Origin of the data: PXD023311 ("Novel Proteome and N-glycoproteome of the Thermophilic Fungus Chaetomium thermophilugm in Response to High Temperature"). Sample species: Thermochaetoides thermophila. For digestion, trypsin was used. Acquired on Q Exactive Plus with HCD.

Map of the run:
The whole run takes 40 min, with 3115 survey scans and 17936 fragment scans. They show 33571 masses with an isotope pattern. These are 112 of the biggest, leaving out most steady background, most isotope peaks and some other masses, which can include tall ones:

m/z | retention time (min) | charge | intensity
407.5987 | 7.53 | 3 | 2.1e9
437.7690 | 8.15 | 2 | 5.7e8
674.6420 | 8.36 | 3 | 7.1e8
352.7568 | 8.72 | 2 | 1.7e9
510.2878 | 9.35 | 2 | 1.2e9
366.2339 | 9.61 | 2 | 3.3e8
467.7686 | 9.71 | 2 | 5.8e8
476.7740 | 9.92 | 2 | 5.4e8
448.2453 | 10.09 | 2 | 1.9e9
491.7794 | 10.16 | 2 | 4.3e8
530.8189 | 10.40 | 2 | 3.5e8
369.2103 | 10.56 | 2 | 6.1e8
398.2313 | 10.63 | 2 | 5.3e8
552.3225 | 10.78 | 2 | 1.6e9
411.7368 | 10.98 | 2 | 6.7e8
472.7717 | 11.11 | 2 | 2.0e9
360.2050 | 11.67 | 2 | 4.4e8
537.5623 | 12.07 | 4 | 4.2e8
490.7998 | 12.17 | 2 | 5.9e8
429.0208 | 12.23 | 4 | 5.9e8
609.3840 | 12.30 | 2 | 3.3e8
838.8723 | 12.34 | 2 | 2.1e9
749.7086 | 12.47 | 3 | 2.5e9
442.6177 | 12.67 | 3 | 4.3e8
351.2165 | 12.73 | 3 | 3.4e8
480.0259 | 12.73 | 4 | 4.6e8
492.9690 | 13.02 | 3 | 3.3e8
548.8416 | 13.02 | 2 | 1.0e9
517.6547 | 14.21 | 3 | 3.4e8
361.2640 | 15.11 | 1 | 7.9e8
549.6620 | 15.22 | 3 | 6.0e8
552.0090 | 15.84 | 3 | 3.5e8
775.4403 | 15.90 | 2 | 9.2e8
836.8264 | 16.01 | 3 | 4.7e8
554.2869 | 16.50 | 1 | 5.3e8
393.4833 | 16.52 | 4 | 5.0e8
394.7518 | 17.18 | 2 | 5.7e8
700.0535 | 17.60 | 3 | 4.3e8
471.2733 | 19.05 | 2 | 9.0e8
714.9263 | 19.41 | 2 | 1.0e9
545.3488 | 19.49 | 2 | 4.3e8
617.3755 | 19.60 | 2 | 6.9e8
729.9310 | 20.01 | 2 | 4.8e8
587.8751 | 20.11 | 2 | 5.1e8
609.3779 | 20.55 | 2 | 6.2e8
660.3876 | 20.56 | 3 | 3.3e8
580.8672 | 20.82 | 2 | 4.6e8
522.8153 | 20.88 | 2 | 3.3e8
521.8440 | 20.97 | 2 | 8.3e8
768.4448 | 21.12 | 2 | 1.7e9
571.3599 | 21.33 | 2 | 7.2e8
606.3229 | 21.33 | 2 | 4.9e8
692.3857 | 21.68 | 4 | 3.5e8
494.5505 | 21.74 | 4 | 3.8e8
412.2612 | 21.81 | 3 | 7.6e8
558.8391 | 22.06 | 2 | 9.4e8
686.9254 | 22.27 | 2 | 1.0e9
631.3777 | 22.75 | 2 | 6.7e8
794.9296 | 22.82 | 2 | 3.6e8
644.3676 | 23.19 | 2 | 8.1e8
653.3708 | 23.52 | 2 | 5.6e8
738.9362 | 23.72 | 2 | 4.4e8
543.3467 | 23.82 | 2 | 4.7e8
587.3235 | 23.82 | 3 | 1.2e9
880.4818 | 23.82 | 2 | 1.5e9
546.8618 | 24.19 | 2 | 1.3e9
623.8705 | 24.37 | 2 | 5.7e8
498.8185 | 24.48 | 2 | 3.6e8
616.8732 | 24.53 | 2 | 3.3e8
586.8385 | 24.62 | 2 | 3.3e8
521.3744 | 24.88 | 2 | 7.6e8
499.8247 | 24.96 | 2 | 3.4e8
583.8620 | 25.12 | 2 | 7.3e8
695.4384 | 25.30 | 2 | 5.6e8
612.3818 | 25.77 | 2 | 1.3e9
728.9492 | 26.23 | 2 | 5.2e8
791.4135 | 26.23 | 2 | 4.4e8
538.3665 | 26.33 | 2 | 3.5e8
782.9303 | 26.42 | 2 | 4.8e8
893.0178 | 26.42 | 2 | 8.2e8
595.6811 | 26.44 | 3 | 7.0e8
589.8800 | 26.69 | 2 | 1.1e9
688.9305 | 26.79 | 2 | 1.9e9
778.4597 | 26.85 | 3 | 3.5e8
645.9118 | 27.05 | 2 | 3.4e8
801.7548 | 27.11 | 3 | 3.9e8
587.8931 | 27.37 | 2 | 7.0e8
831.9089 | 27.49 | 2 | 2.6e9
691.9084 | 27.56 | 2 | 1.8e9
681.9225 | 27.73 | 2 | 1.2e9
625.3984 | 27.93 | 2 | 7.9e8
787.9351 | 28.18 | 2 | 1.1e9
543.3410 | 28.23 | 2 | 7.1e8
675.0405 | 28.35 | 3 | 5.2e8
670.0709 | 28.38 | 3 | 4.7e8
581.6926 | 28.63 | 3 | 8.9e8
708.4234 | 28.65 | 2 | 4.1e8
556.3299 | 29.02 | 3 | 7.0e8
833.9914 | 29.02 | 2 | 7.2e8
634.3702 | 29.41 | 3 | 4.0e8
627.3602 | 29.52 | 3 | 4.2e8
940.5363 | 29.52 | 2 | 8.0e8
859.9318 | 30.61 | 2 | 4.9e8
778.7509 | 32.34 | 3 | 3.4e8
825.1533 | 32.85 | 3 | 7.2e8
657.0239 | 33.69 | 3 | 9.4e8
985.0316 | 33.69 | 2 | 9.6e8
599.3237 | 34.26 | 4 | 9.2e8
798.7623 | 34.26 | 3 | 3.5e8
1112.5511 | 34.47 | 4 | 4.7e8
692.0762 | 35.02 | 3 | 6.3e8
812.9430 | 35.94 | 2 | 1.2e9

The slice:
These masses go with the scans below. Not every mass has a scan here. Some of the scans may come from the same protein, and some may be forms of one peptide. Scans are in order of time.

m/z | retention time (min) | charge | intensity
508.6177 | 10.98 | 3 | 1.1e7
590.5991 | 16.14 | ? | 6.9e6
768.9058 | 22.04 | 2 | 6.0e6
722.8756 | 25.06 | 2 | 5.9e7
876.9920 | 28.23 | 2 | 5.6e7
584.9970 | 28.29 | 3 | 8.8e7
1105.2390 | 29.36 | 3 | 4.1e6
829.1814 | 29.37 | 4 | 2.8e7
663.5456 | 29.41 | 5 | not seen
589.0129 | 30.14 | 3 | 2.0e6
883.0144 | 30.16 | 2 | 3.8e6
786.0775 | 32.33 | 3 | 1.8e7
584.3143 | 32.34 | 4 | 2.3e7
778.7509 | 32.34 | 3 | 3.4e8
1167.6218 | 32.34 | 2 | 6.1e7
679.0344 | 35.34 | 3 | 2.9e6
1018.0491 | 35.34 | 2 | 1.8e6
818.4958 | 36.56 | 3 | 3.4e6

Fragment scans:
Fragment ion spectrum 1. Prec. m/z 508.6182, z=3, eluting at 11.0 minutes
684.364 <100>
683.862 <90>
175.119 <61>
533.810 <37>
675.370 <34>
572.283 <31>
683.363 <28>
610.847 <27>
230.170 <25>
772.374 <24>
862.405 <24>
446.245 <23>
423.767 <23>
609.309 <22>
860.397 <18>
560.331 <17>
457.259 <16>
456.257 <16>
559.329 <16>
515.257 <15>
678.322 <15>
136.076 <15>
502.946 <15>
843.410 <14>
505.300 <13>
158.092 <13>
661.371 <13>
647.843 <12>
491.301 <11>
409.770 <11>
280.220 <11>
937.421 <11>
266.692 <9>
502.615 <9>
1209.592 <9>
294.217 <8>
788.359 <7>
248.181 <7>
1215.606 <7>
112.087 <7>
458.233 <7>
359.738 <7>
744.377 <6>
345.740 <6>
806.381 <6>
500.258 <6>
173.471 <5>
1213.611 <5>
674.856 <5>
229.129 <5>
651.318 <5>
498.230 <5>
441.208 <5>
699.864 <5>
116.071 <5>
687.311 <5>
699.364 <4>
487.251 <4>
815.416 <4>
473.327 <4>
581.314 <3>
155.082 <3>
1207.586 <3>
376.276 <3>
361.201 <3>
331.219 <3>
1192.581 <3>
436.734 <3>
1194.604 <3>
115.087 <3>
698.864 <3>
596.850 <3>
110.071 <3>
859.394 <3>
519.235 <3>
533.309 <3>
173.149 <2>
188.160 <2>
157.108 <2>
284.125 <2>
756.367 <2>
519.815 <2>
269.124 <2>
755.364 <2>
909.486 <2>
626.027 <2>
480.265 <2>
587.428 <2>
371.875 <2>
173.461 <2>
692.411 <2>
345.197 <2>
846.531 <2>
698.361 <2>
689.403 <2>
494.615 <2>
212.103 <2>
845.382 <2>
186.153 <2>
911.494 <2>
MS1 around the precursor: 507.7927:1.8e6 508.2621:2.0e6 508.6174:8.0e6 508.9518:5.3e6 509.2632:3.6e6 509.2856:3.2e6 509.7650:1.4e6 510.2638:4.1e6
Putative peptide: [TMT6plex]-K[TMT6plex]MQYGPGER, very high
Protein: Saccharopine dehydrogenase [NADP(+), L-glutamate-forming] (CTHT_0065790, G0SGC1, Chaetomium thermophilum)
Ion assignments: 175.12 y1 | 458.23 y4 | 515.26 y5 | 678.32 y6 | 806.38 y7 | 937.42 y8 | 587.43 b1 | 294.22 b1²⁺ | 359.74 b2²⁺ | 846.53 b3 | 423.77 b3²⁺ | 505.30 b4²⁺ | 533.81 b5²⁺ | 610.85 b7²⁺ | 675.37 b8²⁺ | 157.11 y1-H2O | 158.09 y1-NH3 | 441.21 y4-NH3 | 498.23 y5-NH3 | 502.62 parent-H2O³⁺ | 502.95 parent-NH3³⁺ | 212.10 GPG internal | 284.13 PGE internal | 112.09 imm R-NH3 | 136.08 imm Y | 230.17 whole tag

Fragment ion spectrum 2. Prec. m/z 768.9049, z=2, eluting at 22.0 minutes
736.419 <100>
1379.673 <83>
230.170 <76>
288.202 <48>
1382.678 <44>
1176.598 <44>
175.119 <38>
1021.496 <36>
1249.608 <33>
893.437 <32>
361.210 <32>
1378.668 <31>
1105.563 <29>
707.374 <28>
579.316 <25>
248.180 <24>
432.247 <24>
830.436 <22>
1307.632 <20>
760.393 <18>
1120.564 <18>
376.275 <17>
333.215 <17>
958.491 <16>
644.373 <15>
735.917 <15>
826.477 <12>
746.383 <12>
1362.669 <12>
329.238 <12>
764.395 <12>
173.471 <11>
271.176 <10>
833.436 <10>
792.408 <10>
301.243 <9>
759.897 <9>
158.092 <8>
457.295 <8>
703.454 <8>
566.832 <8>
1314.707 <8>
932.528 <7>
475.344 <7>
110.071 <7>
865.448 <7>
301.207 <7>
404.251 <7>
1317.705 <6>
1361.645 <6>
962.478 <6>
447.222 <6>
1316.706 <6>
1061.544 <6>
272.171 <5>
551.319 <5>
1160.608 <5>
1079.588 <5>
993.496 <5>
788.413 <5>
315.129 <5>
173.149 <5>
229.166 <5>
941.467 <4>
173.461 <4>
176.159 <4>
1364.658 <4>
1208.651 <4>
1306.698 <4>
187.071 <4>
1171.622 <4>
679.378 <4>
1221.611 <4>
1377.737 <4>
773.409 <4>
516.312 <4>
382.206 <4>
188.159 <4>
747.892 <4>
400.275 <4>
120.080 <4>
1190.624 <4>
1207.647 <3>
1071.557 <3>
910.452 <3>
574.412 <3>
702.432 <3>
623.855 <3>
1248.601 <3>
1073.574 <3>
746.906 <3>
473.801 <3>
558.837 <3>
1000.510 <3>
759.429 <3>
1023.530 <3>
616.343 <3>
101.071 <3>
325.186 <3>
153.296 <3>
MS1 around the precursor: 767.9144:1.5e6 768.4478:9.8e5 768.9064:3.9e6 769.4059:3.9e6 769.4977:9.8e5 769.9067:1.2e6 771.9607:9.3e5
Putative peptide: [TMT6plex]-MAFQGEQVELR, very high
Protein: Putative metal transporter protein (CTHT_0070510, G0SHM0, Chaetomium thermophilum)
Ion assignments: 175.12 y1 | 288.20 y2 | 516.31 y4 | 644.37 y5 | 773.41 y6 | 830.44 y7 | 958.49 y8 | 1105.56 y9 | 1176.60 y10 | 361.21 b1 | 432.25 b2 | 579.32 b3 | 707.37 b4 | 764.40 b5 | 893.44 b6 | 1021.50 b7 | 1120.56 b8 | 1249.61 b9 | 158.09 y1-NH3 | 271.18 y2-NH3 | 941.47 y8-NH3 | 746.38 b5-H2O | 333.22 a1 | 404.25 a2 | 551.32 a3 | 679.38 a4 | 865.45 a6 | 993.50 a7 | 1221.61 a9 | 759.90 parent-H2O²⁺ | 760.39 parent-NH3²⁺ | 187.07 GE internal | 315.13 QGE internal | 101.07 imm Q | 120.08 imm F | 230.17 whole tag
Probably mixed in: [TMT6plex]-VQFGGDEVVK[TMT6plex] (2+, m/z 768.44): 376.28 y1 | 457.30 b2 | 475.34 y2 | 574.41 y3 | 703.45 y4 | 833.44 b6 | 932.53 y7 | 962.48 b7 | 1061.54 b8 | 1079.59 y8 | 1160.61 b9 | 1207.65 y9

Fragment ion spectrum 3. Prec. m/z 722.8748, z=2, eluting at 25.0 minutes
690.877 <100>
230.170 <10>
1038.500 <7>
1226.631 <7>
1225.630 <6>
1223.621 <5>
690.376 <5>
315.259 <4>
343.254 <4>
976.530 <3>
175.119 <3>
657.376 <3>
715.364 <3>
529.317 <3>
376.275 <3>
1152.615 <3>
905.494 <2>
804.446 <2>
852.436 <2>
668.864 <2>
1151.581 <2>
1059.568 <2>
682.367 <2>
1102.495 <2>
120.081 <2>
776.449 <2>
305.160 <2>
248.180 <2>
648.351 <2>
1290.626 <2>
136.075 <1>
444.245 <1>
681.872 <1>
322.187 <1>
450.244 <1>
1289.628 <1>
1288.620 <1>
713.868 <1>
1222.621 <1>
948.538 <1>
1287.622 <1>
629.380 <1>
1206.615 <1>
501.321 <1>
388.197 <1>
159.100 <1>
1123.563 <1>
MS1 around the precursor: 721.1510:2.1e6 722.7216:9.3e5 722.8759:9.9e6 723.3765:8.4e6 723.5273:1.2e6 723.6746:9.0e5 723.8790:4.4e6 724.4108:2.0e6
Putative peptide: [TMT6plex]-IGEQFTAM[Oxidation]FR, very high
Protein: Tubulin beta chain (CTHT_0041050, G0SA54, Chaetomium thermophilum)
Ion assignments: 175.12 y1 | 322.19 y2 | 1102.50 y9 | 343.25 b1 | 529.32 b3 | 657.38 b4 | 804.45 b5 | 905.49 b6 | 976.53 b7 | 1123.56 b8 | 305.16 y2-NH3 | 852.44 y7-CH4SO | 1038.50 y9-CH4SO | 1059.57 b8-CH4SO | 315.26 a1 | 501.32 a3 | 629.38 a4 | 776.45 a5 | 948.54 a7 | 690.88 parent-CH4SO²⁺ | 713.87 parent-H2O²⁺ | 120.08 imm F | 230.17 whole tag

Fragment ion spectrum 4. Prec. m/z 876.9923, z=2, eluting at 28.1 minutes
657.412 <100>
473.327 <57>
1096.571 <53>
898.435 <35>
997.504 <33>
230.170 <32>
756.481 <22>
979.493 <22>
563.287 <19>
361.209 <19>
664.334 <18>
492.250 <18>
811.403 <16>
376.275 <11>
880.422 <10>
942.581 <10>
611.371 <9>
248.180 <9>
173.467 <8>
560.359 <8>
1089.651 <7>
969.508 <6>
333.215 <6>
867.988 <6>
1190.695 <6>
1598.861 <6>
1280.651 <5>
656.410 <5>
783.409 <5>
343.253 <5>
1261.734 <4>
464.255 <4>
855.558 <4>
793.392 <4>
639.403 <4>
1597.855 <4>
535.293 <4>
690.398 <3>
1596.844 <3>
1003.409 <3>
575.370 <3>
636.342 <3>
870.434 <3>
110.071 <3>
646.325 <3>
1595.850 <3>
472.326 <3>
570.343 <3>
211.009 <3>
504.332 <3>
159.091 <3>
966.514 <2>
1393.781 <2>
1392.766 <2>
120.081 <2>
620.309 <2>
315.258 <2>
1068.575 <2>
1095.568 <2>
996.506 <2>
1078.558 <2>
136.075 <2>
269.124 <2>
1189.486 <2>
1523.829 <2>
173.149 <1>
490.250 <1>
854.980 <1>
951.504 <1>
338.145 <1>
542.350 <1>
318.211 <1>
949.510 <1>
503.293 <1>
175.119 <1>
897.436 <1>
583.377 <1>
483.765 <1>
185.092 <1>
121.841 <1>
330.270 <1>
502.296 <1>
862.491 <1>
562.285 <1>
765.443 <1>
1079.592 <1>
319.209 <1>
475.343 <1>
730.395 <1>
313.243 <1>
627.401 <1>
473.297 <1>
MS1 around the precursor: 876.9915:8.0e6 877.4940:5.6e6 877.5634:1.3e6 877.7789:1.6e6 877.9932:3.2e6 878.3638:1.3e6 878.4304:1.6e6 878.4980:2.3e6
Putative peptide: [TMT6plex]-MMATFSVVPSPK[TMT6plex], very high
Protein: Tubulin beta chain (CTHT_0041050, G0SA54, Chaetomium thermophilum)
Ion assignments: 376.28 y1 | 473.33 y2 | 560.36 y3 | 657.41 y4 | 756.48 y5 | 942.58 y7 | 1089.65 y8 | 1190.70 y9 | 1261.73 y10 | 1392.77 y11 | 361.21 b1 | 492.25 b2 | 563.29 b3 | 664.33 b4 | 811.40 b5 | 898.44 b6 | 997.50 b7 | 1096.57 b8 | 1280.65 b10 | 542.35 y3-H2O | 639.40 y4-H2O | 646.33 b4-H2O | 793.39 b5-H2O | 880.42 b6-H2O | 979.49 b7-H2O | 1078.56 b8-H2O | 333.22 a1 | 464.26 a2 | 535.29 a3 | 636.34 a4 | 783.41 a5 | 870.43 a6 | 969.51 a7 | 1068.58 a8 | 867.99 parent-H2O²⁺ | 185.09 PS internal | 120.08 imm F | 230.17 whole tag

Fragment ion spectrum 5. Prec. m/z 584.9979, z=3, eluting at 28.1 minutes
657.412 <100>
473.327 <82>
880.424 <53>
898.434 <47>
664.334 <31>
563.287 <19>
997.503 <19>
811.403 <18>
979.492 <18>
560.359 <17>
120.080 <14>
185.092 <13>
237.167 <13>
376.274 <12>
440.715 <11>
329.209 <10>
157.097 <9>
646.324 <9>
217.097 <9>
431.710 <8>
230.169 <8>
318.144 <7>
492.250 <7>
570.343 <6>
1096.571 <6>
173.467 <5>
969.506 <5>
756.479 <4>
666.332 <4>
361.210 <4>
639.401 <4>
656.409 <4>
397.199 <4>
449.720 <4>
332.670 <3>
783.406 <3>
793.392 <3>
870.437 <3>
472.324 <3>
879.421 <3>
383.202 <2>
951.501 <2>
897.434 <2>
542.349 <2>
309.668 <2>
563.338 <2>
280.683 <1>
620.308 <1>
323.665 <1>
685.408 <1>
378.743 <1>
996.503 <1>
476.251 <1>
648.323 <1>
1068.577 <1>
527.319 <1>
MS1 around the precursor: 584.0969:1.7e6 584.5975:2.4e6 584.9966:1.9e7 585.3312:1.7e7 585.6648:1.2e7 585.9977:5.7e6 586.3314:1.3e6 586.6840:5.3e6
The same neutral mass as scan 4, in a different charge state and at about the same time. Shared peaks include that scan's b6, b7, b8, y1, y2, y3, y4 and y5.
Putative peptide: [TMT6plex]-MMATFSVVPSPK[TMT6plex], very high
Protein: Tubulin beta chain (CTHT_0041050, G0SA54, Chaetomium thermophilum)
Ion assignments: 376.27 y1 | 473.33 y2 | 237.17 y2²⁺ | 560.36 y3 | 280.68 y3²⁺ | 657.41 y4 | 329.21 y4²⁺ | 756.48 y5 | 378.74 y5²⁺ | 361.21 b1 | 492.25 b2 | 563.29 b3 | 664.33 b4 | 811.40 b5 | 898.43 b6 | 997.50 b7 | 1096.57 b8 | 542.35 y3-H2O | 639.40 y4-H2O | 646.32 b4-H2O | 793.39 b5-H2O | 880.42 b6-H2O | 979.49 b7-H2O | 783.41 a5 | 870.44 a6 | 969.51 a7 | 1068.58 a8 | 157.10 PS-CO internal | 185.09 PS internal | 120.08 imm F | 230.17 whole tag

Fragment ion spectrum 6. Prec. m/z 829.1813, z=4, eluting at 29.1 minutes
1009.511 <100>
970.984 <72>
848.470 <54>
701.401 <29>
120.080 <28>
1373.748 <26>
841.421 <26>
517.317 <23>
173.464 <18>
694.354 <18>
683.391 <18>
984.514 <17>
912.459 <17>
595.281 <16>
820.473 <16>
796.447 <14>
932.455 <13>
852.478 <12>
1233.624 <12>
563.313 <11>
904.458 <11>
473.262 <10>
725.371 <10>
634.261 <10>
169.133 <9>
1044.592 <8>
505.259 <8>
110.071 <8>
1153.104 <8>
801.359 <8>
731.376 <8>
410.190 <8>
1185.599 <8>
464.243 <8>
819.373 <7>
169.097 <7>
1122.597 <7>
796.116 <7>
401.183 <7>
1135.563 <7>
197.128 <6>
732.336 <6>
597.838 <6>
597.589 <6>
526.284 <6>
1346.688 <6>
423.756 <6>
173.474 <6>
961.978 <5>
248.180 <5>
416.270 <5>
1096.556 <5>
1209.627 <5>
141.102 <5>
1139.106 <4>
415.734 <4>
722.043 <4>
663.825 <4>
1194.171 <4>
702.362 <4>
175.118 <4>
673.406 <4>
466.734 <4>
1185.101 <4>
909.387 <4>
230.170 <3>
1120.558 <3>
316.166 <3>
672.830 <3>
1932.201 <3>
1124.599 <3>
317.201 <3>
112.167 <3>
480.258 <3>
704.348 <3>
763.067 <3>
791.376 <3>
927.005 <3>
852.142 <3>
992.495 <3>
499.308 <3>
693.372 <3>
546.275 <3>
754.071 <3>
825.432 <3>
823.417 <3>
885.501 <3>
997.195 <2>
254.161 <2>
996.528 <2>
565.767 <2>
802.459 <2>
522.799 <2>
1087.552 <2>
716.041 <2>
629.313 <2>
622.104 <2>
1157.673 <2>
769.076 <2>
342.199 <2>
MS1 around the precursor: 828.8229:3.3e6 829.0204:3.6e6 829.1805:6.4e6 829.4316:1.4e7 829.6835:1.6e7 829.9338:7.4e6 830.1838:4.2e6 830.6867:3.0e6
Putative peptide: [TMT6plex]-SVTPSFPVLTDPRPEDHSLPAFMVSTTR, very high
Protein: Indoleamine 2,3-dioxygenase-like protein (CTHT_0051700, G0SDG5, Chaetomium thermophilum)
Ion assignments: 175.12 y1 | 464.24 y4 | 563.31 y5 | 694.35 y6 | 841.42 y7 | 912.46 y8 | 1009.51 y9 | 505.26 y9²⁺ | 1122.60 y10 | 1209.63 y11 | 1346.69 y12 | 970.98 y17²⁺ | 1135.56 y20²⁺ | 1185.10 y21²⁺ | 1233.62 y22²⁺ | 317.20 b1 | 416.27 b2 | 517.32 b3 | 701.40 b5 | 848.47 b6 | 1044.59 b8 | 1157.67 b9 | 1373.75 b11 | 927.01 b15²⁺ | 984.51 b16²⁺ | 702.36 b17³⁺ | 1096.56 b18²⁺ | 1153.10 b19²⁺ | 769.08 b19³⁺ | 823.42 y7-H2O | 961.98 y17-H2O²⁺ | 499.31 b3-H2O | 683.39 b5-H2O | 1087.55 b18-H2O²⁺ | 673.41 a5 | 820.47 a6 | 141.10 PA-CO internal | 169.10 PA internal | 169.13 PV-CO internal | 197.13 PV internal | 254.16 PR internal | 316.17 PAF internal | 480.26 PRPE internal | 526.28 PVLTD internal | 546.28 PAFMV internal | 595.28 PRPED internal | 732.34 PRPEDH internal | 110.07 imm H | 120.08 imm F | 230.17 whole tag | 1185.60 y21²⁺ 13C

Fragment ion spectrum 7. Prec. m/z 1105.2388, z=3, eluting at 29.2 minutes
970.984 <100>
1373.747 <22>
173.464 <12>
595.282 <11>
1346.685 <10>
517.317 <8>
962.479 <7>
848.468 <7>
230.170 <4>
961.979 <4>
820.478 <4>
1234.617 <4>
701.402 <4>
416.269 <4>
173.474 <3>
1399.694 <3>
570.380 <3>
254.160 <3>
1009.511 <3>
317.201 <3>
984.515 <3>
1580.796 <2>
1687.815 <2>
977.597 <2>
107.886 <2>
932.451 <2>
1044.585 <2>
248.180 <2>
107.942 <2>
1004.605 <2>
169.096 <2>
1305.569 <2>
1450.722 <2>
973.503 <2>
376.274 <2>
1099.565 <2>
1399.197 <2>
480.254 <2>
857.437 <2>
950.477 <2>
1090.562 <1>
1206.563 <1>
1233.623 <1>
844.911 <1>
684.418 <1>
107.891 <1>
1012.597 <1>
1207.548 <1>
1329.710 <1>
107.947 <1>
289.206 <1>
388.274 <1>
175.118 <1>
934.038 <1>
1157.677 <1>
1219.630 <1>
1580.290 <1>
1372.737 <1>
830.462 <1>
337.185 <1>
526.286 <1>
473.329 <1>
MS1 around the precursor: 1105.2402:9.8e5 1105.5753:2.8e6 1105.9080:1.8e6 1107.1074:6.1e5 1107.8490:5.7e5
Same neutral mass as scan 6, in a different charge state and at about the same time. The peaks in common include scan 6's b9, b11, b16²⁺, y1, y9, y12, y17²⁺ and y22²⁺.
Putative peptide: [TMT6plex]-SVTPSFPVLTDPRPEDHSLPAFMVSTTR, high
Protein: Indoleamine 2,3-dioxygenase-like protein (CTHT_0051700, G0SDG5, Chaetomium thermophilum)
Ion assignments: 175.12 y1 | 1009.51 y9 | 1346.69 y12 | 1687.82 y15 | 970.98 y17²⁺ | 1233.62 y22²⁺ | 1399.20 y25²⁺ | 317.20 b1 | 416.27 b2 | 517.32 b3 | 701.40 b5 | 848.47 b6 | 1044.59 b8 | 1157.68 b9 | 1373.75 b11 | 984.52 b16²⁺ | 961.98 y17-H2O²⁺ | 962.48 y17-NH3²⁺ | 830.46 b6-H2O | 289.21 a1 | 388.27 a2 | 820.48 a6 | 1099.57 parent-NH3³⁺ | 169.10 PA internal | 254.16 PR internal | 480.25 PRPE internal | 526.29 PVLTD internal | 595.28 PRPED internal | 230.17 whole tag | 1399.69 y25²⁺ 13C

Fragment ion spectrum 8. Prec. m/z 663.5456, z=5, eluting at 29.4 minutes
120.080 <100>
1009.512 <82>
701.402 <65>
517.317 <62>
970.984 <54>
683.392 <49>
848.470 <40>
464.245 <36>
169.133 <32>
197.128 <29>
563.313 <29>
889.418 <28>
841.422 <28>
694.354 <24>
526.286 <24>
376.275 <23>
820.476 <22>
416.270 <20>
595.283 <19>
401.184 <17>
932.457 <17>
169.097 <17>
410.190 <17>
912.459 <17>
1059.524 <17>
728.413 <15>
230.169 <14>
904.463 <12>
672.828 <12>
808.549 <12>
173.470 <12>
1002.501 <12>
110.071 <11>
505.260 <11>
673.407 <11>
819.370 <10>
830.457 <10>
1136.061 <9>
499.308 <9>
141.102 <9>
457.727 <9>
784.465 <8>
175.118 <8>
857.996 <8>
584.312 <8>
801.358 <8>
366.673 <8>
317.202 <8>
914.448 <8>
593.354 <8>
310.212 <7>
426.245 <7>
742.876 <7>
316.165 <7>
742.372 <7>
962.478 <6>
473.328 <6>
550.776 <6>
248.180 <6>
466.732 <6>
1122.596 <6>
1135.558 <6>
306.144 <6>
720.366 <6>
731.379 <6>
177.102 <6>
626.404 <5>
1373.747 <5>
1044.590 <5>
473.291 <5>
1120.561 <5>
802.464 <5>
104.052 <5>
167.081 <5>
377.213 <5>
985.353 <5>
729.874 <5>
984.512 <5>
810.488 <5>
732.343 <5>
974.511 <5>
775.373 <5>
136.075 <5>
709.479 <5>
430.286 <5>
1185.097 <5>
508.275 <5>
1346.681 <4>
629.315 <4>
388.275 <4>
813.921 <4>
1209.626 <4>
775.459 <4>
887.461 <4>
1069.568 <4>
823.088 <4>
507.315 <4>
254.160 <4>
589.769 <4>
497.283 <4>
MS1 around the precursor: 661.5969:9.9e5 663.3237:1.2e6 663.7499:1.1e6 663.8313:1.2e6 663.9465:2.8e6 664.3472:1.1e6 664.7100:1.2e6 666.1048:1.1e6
The same neutral mass as scan 7, in a different charge state and at about the same time. The peaks in common include that scan's b6, b8, b11, b16²⁺, y1, y9, y12 and y17²⁺.
Putative peptide: [TMT6plex]-SVTPSFPVLTDPRPEDHSLPAFMVSTTR, very high
Protein: Indoleamine 2,3-dioxygenase-like protein (CTHT_0051700, G0SDG5, Chaetomium thermophilum)
Ion assignments: 175.12 y1 | 377.21 y3 | 464.25 y4 | 563.31 y5 | 694.35 y6 | 841.42 y7 | 912.46 y8 | 1009.51 y9 | 505.26 y9²⁺ | 1122.60 y10 | 1209.63 y11 | 1346.68 y12 | 970.98 y17²⁺ | 1135.56 y20²⁺ | 1185.10 y21²⁺ | 317.20 b1 | 416.27 b2 | 517.32 b3 | 701.40 b5 | 848.47 b6 | 1044.59 b8 | 1373.75 b11 | 984.51 b16²⁺ | 731.38 b18³⁺ | 962.48 y17-NH3²⁺ | 499.31 b3-H2O | 683.39 b5-H2O | 830.46 b6-H2O | 388.28 a2 | 673.41 a5 | 820.48 a6 | 141.10 PA-CO internal | 169.10 PA internal | 169.13 PV-CO internal | 197.13 PV internal | 254.16 PR internal | 310.21 PVL internal | 316.17 PAF internal | 526.29 PVLTD internal | 595.28 PRPED internal | 732.34 PRPEDH internal | 104.05 imm M | 110.07 imm H | 120.08 imm F | 230.17 whole tag | 1136.06 y20²⁺ 13C

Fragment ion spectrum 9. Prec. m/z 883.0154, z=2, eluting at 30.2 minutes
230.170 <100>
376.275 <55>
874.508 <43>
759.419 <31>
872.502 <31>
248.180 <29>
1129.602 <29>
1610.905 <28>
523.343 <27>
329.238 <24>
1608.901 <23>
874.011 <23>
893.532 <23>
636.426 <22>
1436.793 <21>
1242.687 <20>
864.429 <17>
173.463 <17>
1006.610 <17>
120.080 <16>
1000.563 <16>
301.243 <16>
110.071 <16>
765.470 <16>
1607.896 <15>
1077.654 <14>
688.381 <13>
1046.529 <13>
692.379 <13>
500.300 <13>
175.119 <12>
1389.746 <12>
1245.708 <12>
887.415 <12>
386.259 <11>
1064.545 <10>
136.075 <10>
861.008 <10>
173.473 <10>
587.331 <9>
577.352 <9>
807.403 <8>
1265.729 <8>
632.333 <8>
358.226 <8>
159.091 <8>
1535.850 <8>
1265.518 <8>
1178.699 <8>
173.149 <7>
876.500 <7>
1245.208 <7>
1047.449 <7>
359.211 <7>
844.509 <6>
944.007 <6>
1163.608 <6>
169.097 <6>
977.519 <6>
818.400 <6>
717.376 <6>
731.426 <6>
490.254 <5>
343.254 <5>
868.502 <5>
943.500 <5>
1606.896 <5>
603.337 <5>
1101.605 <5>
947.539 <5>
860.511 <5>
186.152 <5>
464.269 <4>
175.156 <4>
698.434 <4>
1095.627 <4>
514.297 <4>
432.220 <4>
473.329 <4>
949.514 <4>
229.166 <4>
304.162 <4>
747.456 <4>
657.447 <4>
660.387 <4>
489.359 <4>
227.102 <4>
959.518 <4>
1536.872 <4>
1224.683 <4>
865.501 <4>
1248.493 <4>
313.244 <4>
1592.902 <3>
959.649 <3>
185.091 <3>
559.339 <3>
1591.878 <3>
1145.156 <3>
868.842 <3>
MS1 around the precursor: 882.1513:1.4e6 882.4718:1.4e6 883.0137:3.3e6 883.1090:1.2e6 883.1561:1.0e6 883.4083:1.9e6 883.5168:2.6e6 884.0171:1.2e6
Putative peptide: [TMT6plex]-VGNSTAIQELFK[TMT6plex], very high
Protein: Tubulin beta chain (CTHT_0041050, G0SA54, Chaetomium thermophilum)
Ion assignments: 376.28 y1 | 523.34 y2 | 636.43 y3 | 765.47 y4 | 893.53 y5 | 1006.61 y6 | 1077.65 y7 | 1178.70 y8 | 1265.73 y9 | 1436.79 y11 | 329.24 b1 | 386.26 b2 | 500.30 b3 | 587.33 b4 | 688.38 b5 | 759.42 b6 | 872.50 b7 | 1000.56 b8 | 1129.60 b9 | 1242.69 b10 | 1389.75 b11 | 747.46 y4-H2O | 876.50 y5-NH3 | 1224.68 b10-H2O | 301.24 a1 | 559.34 a4 | 660.39 a5 | 731.43 a6 | 844.51 a7 | 1101.61 a9 | 874.01 parent-H2O²⁺ | 874.51 parent-NH3²⁺ | 120.08 imm F | 230.17 whole tag

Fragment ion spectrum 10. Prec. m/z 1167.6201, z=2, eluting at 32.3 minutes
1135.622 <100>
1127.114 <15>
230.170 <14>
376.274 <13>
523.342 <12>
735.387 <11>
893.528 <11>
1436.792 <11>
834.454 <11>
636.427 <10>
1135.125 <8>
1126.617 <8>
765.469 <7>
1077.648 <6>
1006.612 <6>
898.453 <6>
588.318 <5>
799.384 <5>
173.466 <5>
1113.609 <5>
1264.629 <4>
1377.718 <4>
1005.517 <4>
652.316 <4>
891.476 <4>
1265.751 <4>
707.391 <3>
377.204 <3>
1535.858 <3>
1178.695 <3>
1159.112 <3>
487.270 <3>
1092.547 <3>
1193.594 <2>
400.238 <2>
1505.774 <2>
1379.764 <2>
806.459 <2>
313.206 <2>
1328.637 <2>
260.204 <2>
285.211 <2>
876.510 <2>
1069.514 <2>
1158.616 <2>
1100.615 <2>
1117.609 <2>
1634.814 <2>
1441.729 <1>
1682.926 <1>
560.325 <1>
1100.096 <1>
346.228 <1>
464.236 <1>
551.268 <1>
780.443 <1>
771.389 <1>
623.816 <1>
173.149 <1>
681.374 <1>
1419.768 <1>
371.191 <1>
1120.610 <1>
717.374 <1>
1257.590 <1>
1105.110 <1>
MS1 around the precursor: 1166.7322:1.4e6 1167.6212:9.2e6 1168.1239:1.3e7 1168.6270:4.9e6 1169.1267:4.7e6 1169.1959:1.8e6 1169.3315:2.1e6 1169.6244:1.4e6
Relative to scan 9, this peptide measures about 569.21 Da heavier. Recurring here: scan 9's y2, y3, y4, y5, y6, y7, y8 and y11. Moved by the same mass: scan 9's b1 to 898.45 (b6 here), b3 to 1069.51 (b8 here), b5 to 1257.59 (b10 here), b6 to 1328.64 (b11 here).
Putative peptide: [TMT6plex]-M[Oxidation]SSTFVGNSTAIQELFK[TMT6plex], very high
Protein: Tubulin beta chain (CTHT_0041050, G0SA54, Chaetomium thermophilum)
Ion assignments: 376.27 y1 | 523.34 y2 | 636.43 y3 | 765.47 y4 | 893.53 y5 | 1006.61 y6 | 1077.65 y7 | 1178.70 y8 | 1379.76 y10 | 1436.79 y11 | 1535.86 y12 | 1682.93 y13 | 377.20 b1 | 464.24 b2 | 551.27 b3 | 652.32 b4 | 799.38 b5 | 898.45 b6 | 1069.51 b8 | 1257.59 b10 | 1328.64 b11 | 1419.77 y11-NH3 | 400.24 b2-CH4SO | 487.27 b3-CH4SO | 588.32 b4-CH4SO | 735.39 b5-CH4SO | 834.45 b6-CH4SO | 891.48 b7-CH4SO | 1005.52 b8-CH4SO | 1092.55 b9-CH4SO | 1193.59 b10-CH4SO | 1264.63 b11-CH4SO | 1377.72 b12-CH4SO | 1505.77 b13-CH4SO | 1634.81 b14-CH4SO | 771.39 a5 | 1135.62 parent-CH4SO²⁺ | 1158.62 parent-H2O²⁺ | 1159.11 parent-NH3²⁺ | 371.19 IQE internal | 230.17 whole tag

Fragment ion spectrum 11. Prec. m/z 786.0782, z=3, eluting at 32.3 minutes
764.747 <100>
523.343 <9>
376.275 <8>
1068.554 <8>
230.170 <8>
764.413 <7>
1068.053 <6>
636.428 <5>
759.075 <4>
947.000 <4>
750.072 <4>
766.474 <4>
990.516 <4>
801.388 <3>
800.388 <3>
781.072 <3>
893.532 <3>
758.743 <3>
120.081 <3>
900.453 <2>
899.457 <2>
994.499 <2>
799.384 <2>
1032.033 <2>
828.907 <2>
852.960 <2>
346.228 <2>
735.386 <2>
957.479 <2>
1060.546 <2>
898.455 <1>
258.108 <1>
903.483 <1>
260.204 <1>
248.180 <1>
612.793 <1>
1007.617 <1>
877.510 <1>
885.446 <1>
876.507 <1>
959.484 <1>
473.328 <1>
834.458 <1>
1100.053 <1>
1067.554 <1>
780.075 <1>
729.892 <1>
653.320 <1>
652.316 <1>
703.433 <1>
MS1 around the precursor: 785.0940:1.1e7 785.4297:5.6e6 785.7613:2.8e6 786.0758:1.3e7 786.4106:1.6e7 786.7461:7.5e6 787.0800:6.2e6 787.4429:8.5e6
Against scan 10, the neutral mass is about 21.99 Da heavier. Shared peaks include that scan's b4, b5, b6, y1, y2 and y3.
Putative peptide: [TMT6plex]-M[Oxidation]SSTFVGNSTAIQELFK[TMT6plex], carrying a sodium ion in place of a proton (+21.982 Da) at an undetermined site, high
Protein: Tubulin beta chain (CTHT_0041050, G0SA54, Chaetomium thermophilum)
Ion assignments: 376.28 y1 | 523.34 y2 | 636.43 y3 | 729.89 y11²⁺ | 852.96 y13²⁺ | 903.48 y14²⁺ | 947.00 y15²⁺ | 990.52 y16²⁺ | 652.32 b4 | 799.38 b5 | 898.46 b6 | 735.39 b5-CH4SO | 834.46 b6-CH4SO | 764.75 parent-CH4SO³⁺ | 780.08 parent-H2O³⁺ | 120.08 imm F | 230.17 whole tag

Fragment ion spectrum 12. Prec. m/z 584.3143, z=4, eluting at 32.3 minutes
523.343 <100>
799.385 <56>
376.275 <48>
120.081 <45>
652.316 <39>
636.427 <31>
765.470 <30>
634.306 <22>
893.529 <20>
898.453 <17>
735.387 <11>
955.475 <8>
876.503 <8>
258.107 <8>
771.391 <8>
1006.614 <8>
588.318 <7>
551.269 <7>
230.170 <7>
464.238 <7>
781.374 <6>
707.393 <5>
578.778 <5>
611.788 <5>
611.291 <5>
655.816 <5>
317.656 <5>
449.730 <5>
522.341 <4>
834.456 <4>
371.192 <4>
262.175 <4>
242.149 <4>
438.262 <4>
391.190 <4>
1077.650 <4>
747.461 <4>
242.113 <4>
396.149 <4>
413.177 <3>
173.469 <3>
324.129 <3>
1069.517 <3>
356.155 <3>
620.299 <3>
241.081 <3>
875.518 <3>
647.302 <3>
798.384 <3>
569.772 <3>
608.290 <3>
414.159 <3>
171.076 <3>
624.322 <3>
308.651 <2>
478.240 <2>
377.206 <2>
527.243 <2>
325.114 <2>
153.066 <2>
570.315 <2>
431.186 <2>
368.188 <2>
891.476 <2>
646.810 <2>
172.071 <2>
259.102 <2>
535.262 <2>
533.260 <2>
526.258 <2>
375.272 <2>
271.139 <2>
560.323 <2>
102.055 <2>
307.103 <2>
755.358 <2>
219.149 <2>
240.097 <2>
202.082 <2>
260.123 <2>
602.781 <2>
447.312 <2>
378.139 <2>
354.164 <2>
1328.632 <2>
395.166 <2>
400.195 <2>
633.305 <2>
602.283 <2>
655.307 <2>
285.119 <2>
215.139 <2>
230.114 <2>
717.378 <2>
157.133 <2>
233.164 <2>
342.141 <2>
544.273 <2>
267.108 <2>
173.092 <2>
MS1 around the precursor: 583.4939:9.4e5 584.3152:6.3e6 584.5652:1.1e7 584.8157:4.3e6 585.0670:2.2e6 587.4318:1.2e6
The same neutral mass as scan 10, in a different charge state and at about the same time. Shared peaks include that scan's b11, y1, y2, y3, y4, y5, y6 and y7.
Putative peptide: [TMT6plex]-M[Oxidation]SSTFVGNSTAIQELFK[TMT6plex], very high
Protein: Tubulin beta chain (CTHT_0041050, G0SA54, Chaetomium thermophilum)
Ion assignments: 376.28 y1 | 523.34 y2 | 262.18 y2²⁺ | 636.43 y3 | 765.47 y4 | 893.53 y5 | 1006.61 y6 | 1077.65 y7 | 377.21 b1 | 464.24 b2 | 551.27 b3 | 652.32 b4 | 799.39 b5 | 898.45 b6 | 955.48 b7 | 1069.52 b8 | 1328.63 b11 | 747.46 y4-H2O | 875.52 y5-H2O | 876.50 y5-NH3 | 438.26 y5-H2O²⁺ | 533.26 b3-H2O | 588.32 b4-CH4SO | 634.31 b4-H2O | 735.39 b5-CH4SO | 781.37 b5-H2O | 834.46 b6-CH4SO | 891.48 b7-CH4SO | 624.32 a4 | 771.39 a5 | 172.07 GN internal | 173.09 TA internal | 202.08 NS internal | 230.11 QE-CO internal | 240.10 QE-H2O internal | 242.11 STA-H2O internal | 242.15 IQ internal | 258.11 QE internal | 259.10 GNS internal | 260.12 STA internal | 271.14 VGN internal | 371.19 IQE internal | 102.06 imm E | 120.08 imm F | 230.17 whole tag

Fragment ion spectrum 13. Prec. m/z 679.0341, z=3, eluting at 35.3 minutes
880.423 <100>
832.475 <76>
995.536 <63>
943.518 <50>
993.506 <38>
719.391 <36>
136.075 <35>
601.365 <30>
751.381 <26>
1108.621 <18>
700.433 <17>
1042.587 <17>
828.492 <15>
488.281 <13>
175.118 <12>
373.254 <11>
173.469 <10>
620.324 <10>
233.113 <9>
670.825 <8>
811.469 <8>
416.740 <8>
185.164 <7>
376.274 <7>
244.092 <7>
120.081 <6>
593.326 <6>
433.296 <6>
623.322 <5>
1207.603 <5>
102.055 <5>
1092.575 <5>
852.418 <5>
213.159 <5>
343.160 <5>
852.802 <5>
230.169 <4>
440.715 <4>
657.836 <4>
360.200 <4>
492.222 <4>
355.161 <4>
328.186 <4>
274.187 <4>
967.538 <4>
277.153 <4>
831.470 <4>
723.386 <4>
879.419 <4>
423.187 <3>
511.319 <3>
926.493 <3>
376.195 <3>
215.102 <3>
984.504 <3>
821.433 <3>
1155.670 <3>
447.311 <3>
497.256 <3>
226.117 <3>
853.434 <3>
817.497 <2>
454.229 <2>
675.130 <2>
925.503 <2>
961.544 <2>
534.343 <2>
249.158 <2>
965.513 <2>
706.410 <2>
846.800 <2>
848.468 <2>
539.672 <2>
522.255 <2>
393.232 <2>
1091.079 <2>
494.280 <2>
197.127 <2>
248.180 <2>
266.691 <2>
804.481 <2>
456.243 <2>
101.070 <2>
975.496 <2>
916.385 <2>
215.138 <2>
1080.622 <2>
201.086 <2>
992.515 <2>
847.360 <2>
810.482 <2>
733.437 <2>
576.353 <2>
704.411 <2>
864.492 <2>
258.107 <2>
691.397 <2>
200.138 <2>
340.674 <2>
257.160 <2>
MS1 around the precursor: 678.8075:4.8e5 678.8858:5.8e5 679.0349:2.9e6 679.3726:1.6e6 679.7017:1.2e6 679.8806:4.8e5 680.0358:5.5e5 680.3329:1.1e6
Putative peptide: [TMT6plex]-YTEGAELVDQVLDVVR, very high
Protein: Tubulin beta chain (CTHT_0041050, G0SA54, Chaetomium thermophilum)
Ion assignments: 175.12 y1 | 274.19 y2 | 373.25 y3 | 488.28 y4 | 601.37 y5 | 700.43 y6 | 828.49 y7 | 943.52 y8 | 1042.59 y9 | 1155.67 y10 | 393.23 b1 | 494.28 b2 | 623.32 b3 | 751.38 b5 | 880.42 b6 | 993.51 b7 | 1092.58 b8 | 1207.60 b9 | 257.16 y2-NH3 | 810.48 y7-H2O | 811.47 y7-NH3 | 925.50 y8-H2O | 926.49 y8-NH3 | 975.50 b7-H2O | 723.39 a5 | 965.51 a7 | 185.16 LV-CO internal | 201.09 AE internal | 213.16 LV internal | 215.10 VD internal | 244.09 DQ internal | 258.11 EGA internal | 328.19 LVD internal | 343.16 VDQ internal | 456.24 LVDQ internal | 101.07 imm Q | 102.06 imm E | 136.08 imm Y | 230.17 whole tag

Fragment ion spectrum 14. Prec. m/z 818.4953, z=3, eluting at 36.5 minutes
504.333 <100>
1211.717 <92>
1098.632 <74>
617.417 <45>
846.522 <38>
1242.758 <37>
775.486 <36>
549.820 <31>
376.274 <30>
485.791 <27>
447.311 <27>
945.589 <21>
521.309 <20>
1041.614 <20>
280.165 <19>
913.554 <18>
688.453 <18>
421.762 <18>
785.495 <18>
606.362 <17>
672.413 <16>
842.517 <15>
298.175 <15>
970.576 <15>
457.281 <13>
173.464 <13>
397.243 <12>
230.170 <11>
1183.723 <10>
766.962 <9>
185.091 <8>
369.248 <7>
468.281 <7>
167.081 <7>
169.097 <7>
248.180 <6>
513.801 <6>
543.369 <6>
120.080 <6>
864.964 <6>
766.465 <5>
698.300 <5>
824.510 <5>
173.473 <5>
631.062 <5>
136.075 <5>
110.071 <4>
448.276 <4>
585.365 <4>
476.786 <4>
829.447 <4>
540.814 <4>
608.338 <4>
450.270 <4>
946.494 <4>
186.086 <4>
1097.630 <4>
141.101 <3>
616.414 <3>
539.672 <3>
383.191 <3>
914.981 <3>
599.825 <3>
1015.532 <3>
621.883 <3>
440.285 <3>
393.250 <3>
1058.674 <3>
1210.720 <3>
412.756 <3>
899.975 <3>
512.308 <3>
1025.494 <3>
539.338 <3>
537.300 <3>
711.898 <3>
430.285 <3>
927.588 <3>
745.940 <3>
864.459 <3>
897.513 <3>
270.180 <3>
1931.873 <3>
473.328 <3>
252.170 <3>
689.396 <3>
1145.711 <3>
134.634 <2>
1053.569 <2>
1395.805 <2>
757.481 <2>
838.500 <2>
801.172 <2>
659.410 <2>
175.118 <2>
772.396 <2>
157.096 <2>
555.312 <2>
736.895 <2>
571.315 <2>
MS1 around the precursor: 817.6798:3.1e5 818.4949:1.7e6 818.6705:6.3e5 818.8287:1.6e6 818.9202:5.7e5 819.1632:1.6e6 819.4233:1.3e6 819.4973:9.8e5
Putative peptide: [TMT6plex]-TVLELGAGAGLPSLVASALGAK[TMT6plex], very high
Protein: Protein N-terminal and lysine N-methyltransferase EFM7 (EFM7, G0SAL1, Chaetomium thermophilum)
Ion assignments: 376.27 y1 | 447.31 y2 | 504.33 y3 | 617.42 y4 | 688.45 y5 | 775.49 y6 | 846.52 y7 | 945.59 y8 | 1058.67 y9 | 1145.71 y10 | 1242.76 y11 | 621.88 y11²⁺ | 430.29 b2 | 543.37 b3 | 672.41 b4 | 785.50 b5 | 842.52 b6 | 913.55 b7 | 970.58 b8 | 1041.61 b9 | 1098.63 b10 | 1211.72 b11 | 1395.81 b13 | 757.48 y6-H2O | 927.59 y8-H2O | 824.51 b6-H2O | 1183.72 a11 | 157.10 PS-CO internal | 167.08 PS-H2O internal | 185.09 PS internal | 186.09 GAG internal | 280.17 LPS-H2O internal | 298.18 LPS internal | 397.24 PSLV internal | 468.28 PSLVA internal | 555.31 PSLVAS internal | 230.17 whole tag

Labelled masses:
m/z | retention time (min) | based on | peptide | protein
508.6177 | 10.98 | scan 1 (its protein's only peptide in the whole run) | [TMT6plex]-K[TMT6plex]MQYGPGER | Saccharopine dehydrogenase [NADP(+), L-glutamate-forming] (G0SGC1) (rests on one peptide)
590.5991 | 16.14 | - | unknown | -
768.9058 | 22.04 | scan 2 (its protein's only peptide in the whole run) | [TMT6plex]-MAFQGEQVELR | Putative metal transporter protein (G0SHM0) (rests on one peptide)
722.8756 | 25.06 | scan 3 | [TMT6plex]-IGEQFTAM[Oxidation]FR | Tubulin beta chain (G0SA54)
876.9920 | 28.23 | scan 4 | [TMT6plex]-MMATFSVVPSPK[TMT6plex] | Tubulin beta chain (G0SA54)
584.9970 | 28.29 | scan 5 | [TMT6plex]-MMATFSVVPSPK[TMT6plex] | Tubulin beta chain (G0SA54)
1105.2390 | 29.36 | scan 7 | [TMT6plex]-SVTPSFPVLTDPRPEDHSLPAFMVSTTR | Indoleamine 2,3-dioxygenase-like protein (G0SDG5)
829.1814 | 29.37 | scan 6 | [TMT6plex]-SVTPSFPVLTDPRPEDHSLPAFMVSTTR | Indoleamine 2,3-dioxygenase-like protein (G0SDG5)
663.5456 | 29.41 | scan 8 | [TMT6plex]-SVTPSFPVLTDPRPEDHSLPAFMVSTTR | Indoleamine 2,3-dioxygenase-like protein (G0SDG5)
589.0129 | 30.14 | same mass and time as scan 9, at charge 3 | [TMT6plex]-VGNSTAIQELFK[TMT6plex] | Tubulin beta chain (G0SA54)
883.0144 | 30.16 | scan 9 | [TMT6plex]-VGNSTAIQELFK[TMT6plex] | Tubulin beta chain (G0SA54)
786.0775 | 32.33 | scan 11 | [TMT6plex]-M[Oxidation]SSTFVGNSTAIQELFK[TMT6plex] + a sodium ion in place of a proton (+21.982 Da) (site open) | Tubulin beta chain (G0SA54)
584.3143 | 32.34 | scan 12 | [TMT6plex]-M[Oxidation]SSTFVGNSTAIQELFK[TMT6plex] | Tubulin beta chain (G0SA54)
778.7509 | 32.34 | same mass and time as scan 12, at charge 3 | [TMT6plex]-M[Oxidation]SSTFVGNSTAIQELFK[TMT6plex] | Tubulin beta chain (G0SA54)
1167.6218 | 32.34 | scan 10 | [TMT6plex]-M[Oxidation]SSTFVGNSTAIQELFK[TMT6plex] | Tubulin beta chain (G0SA54)
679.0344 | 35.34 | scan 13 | [TMT6plex]-YTEGAELVDQVLDVVR | Tubulin beta chain (G0SA54)
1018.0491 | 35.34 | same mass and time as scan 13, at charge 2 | [TMT6plex]-YTEGAELVDQVLDVVR | Tubulin beta chain (G0SA54)
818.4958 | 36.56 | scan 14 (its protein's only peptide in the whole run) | [TMT6plex]-TVLELGAGAGLPSLVASALGAK[TMT6plex] | EFM7 (rests on one peptide)

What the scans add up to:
- Scans 3, 4, 5, 9, 10, 11, 12 and 13: 5 peptides of Tubulin beta chain (CTHT_0041050, G0SA54, Chaetomium thermophilum). These scans cover residues 106-121, 163-174, 363-379 and 381-390 of its 447 residues.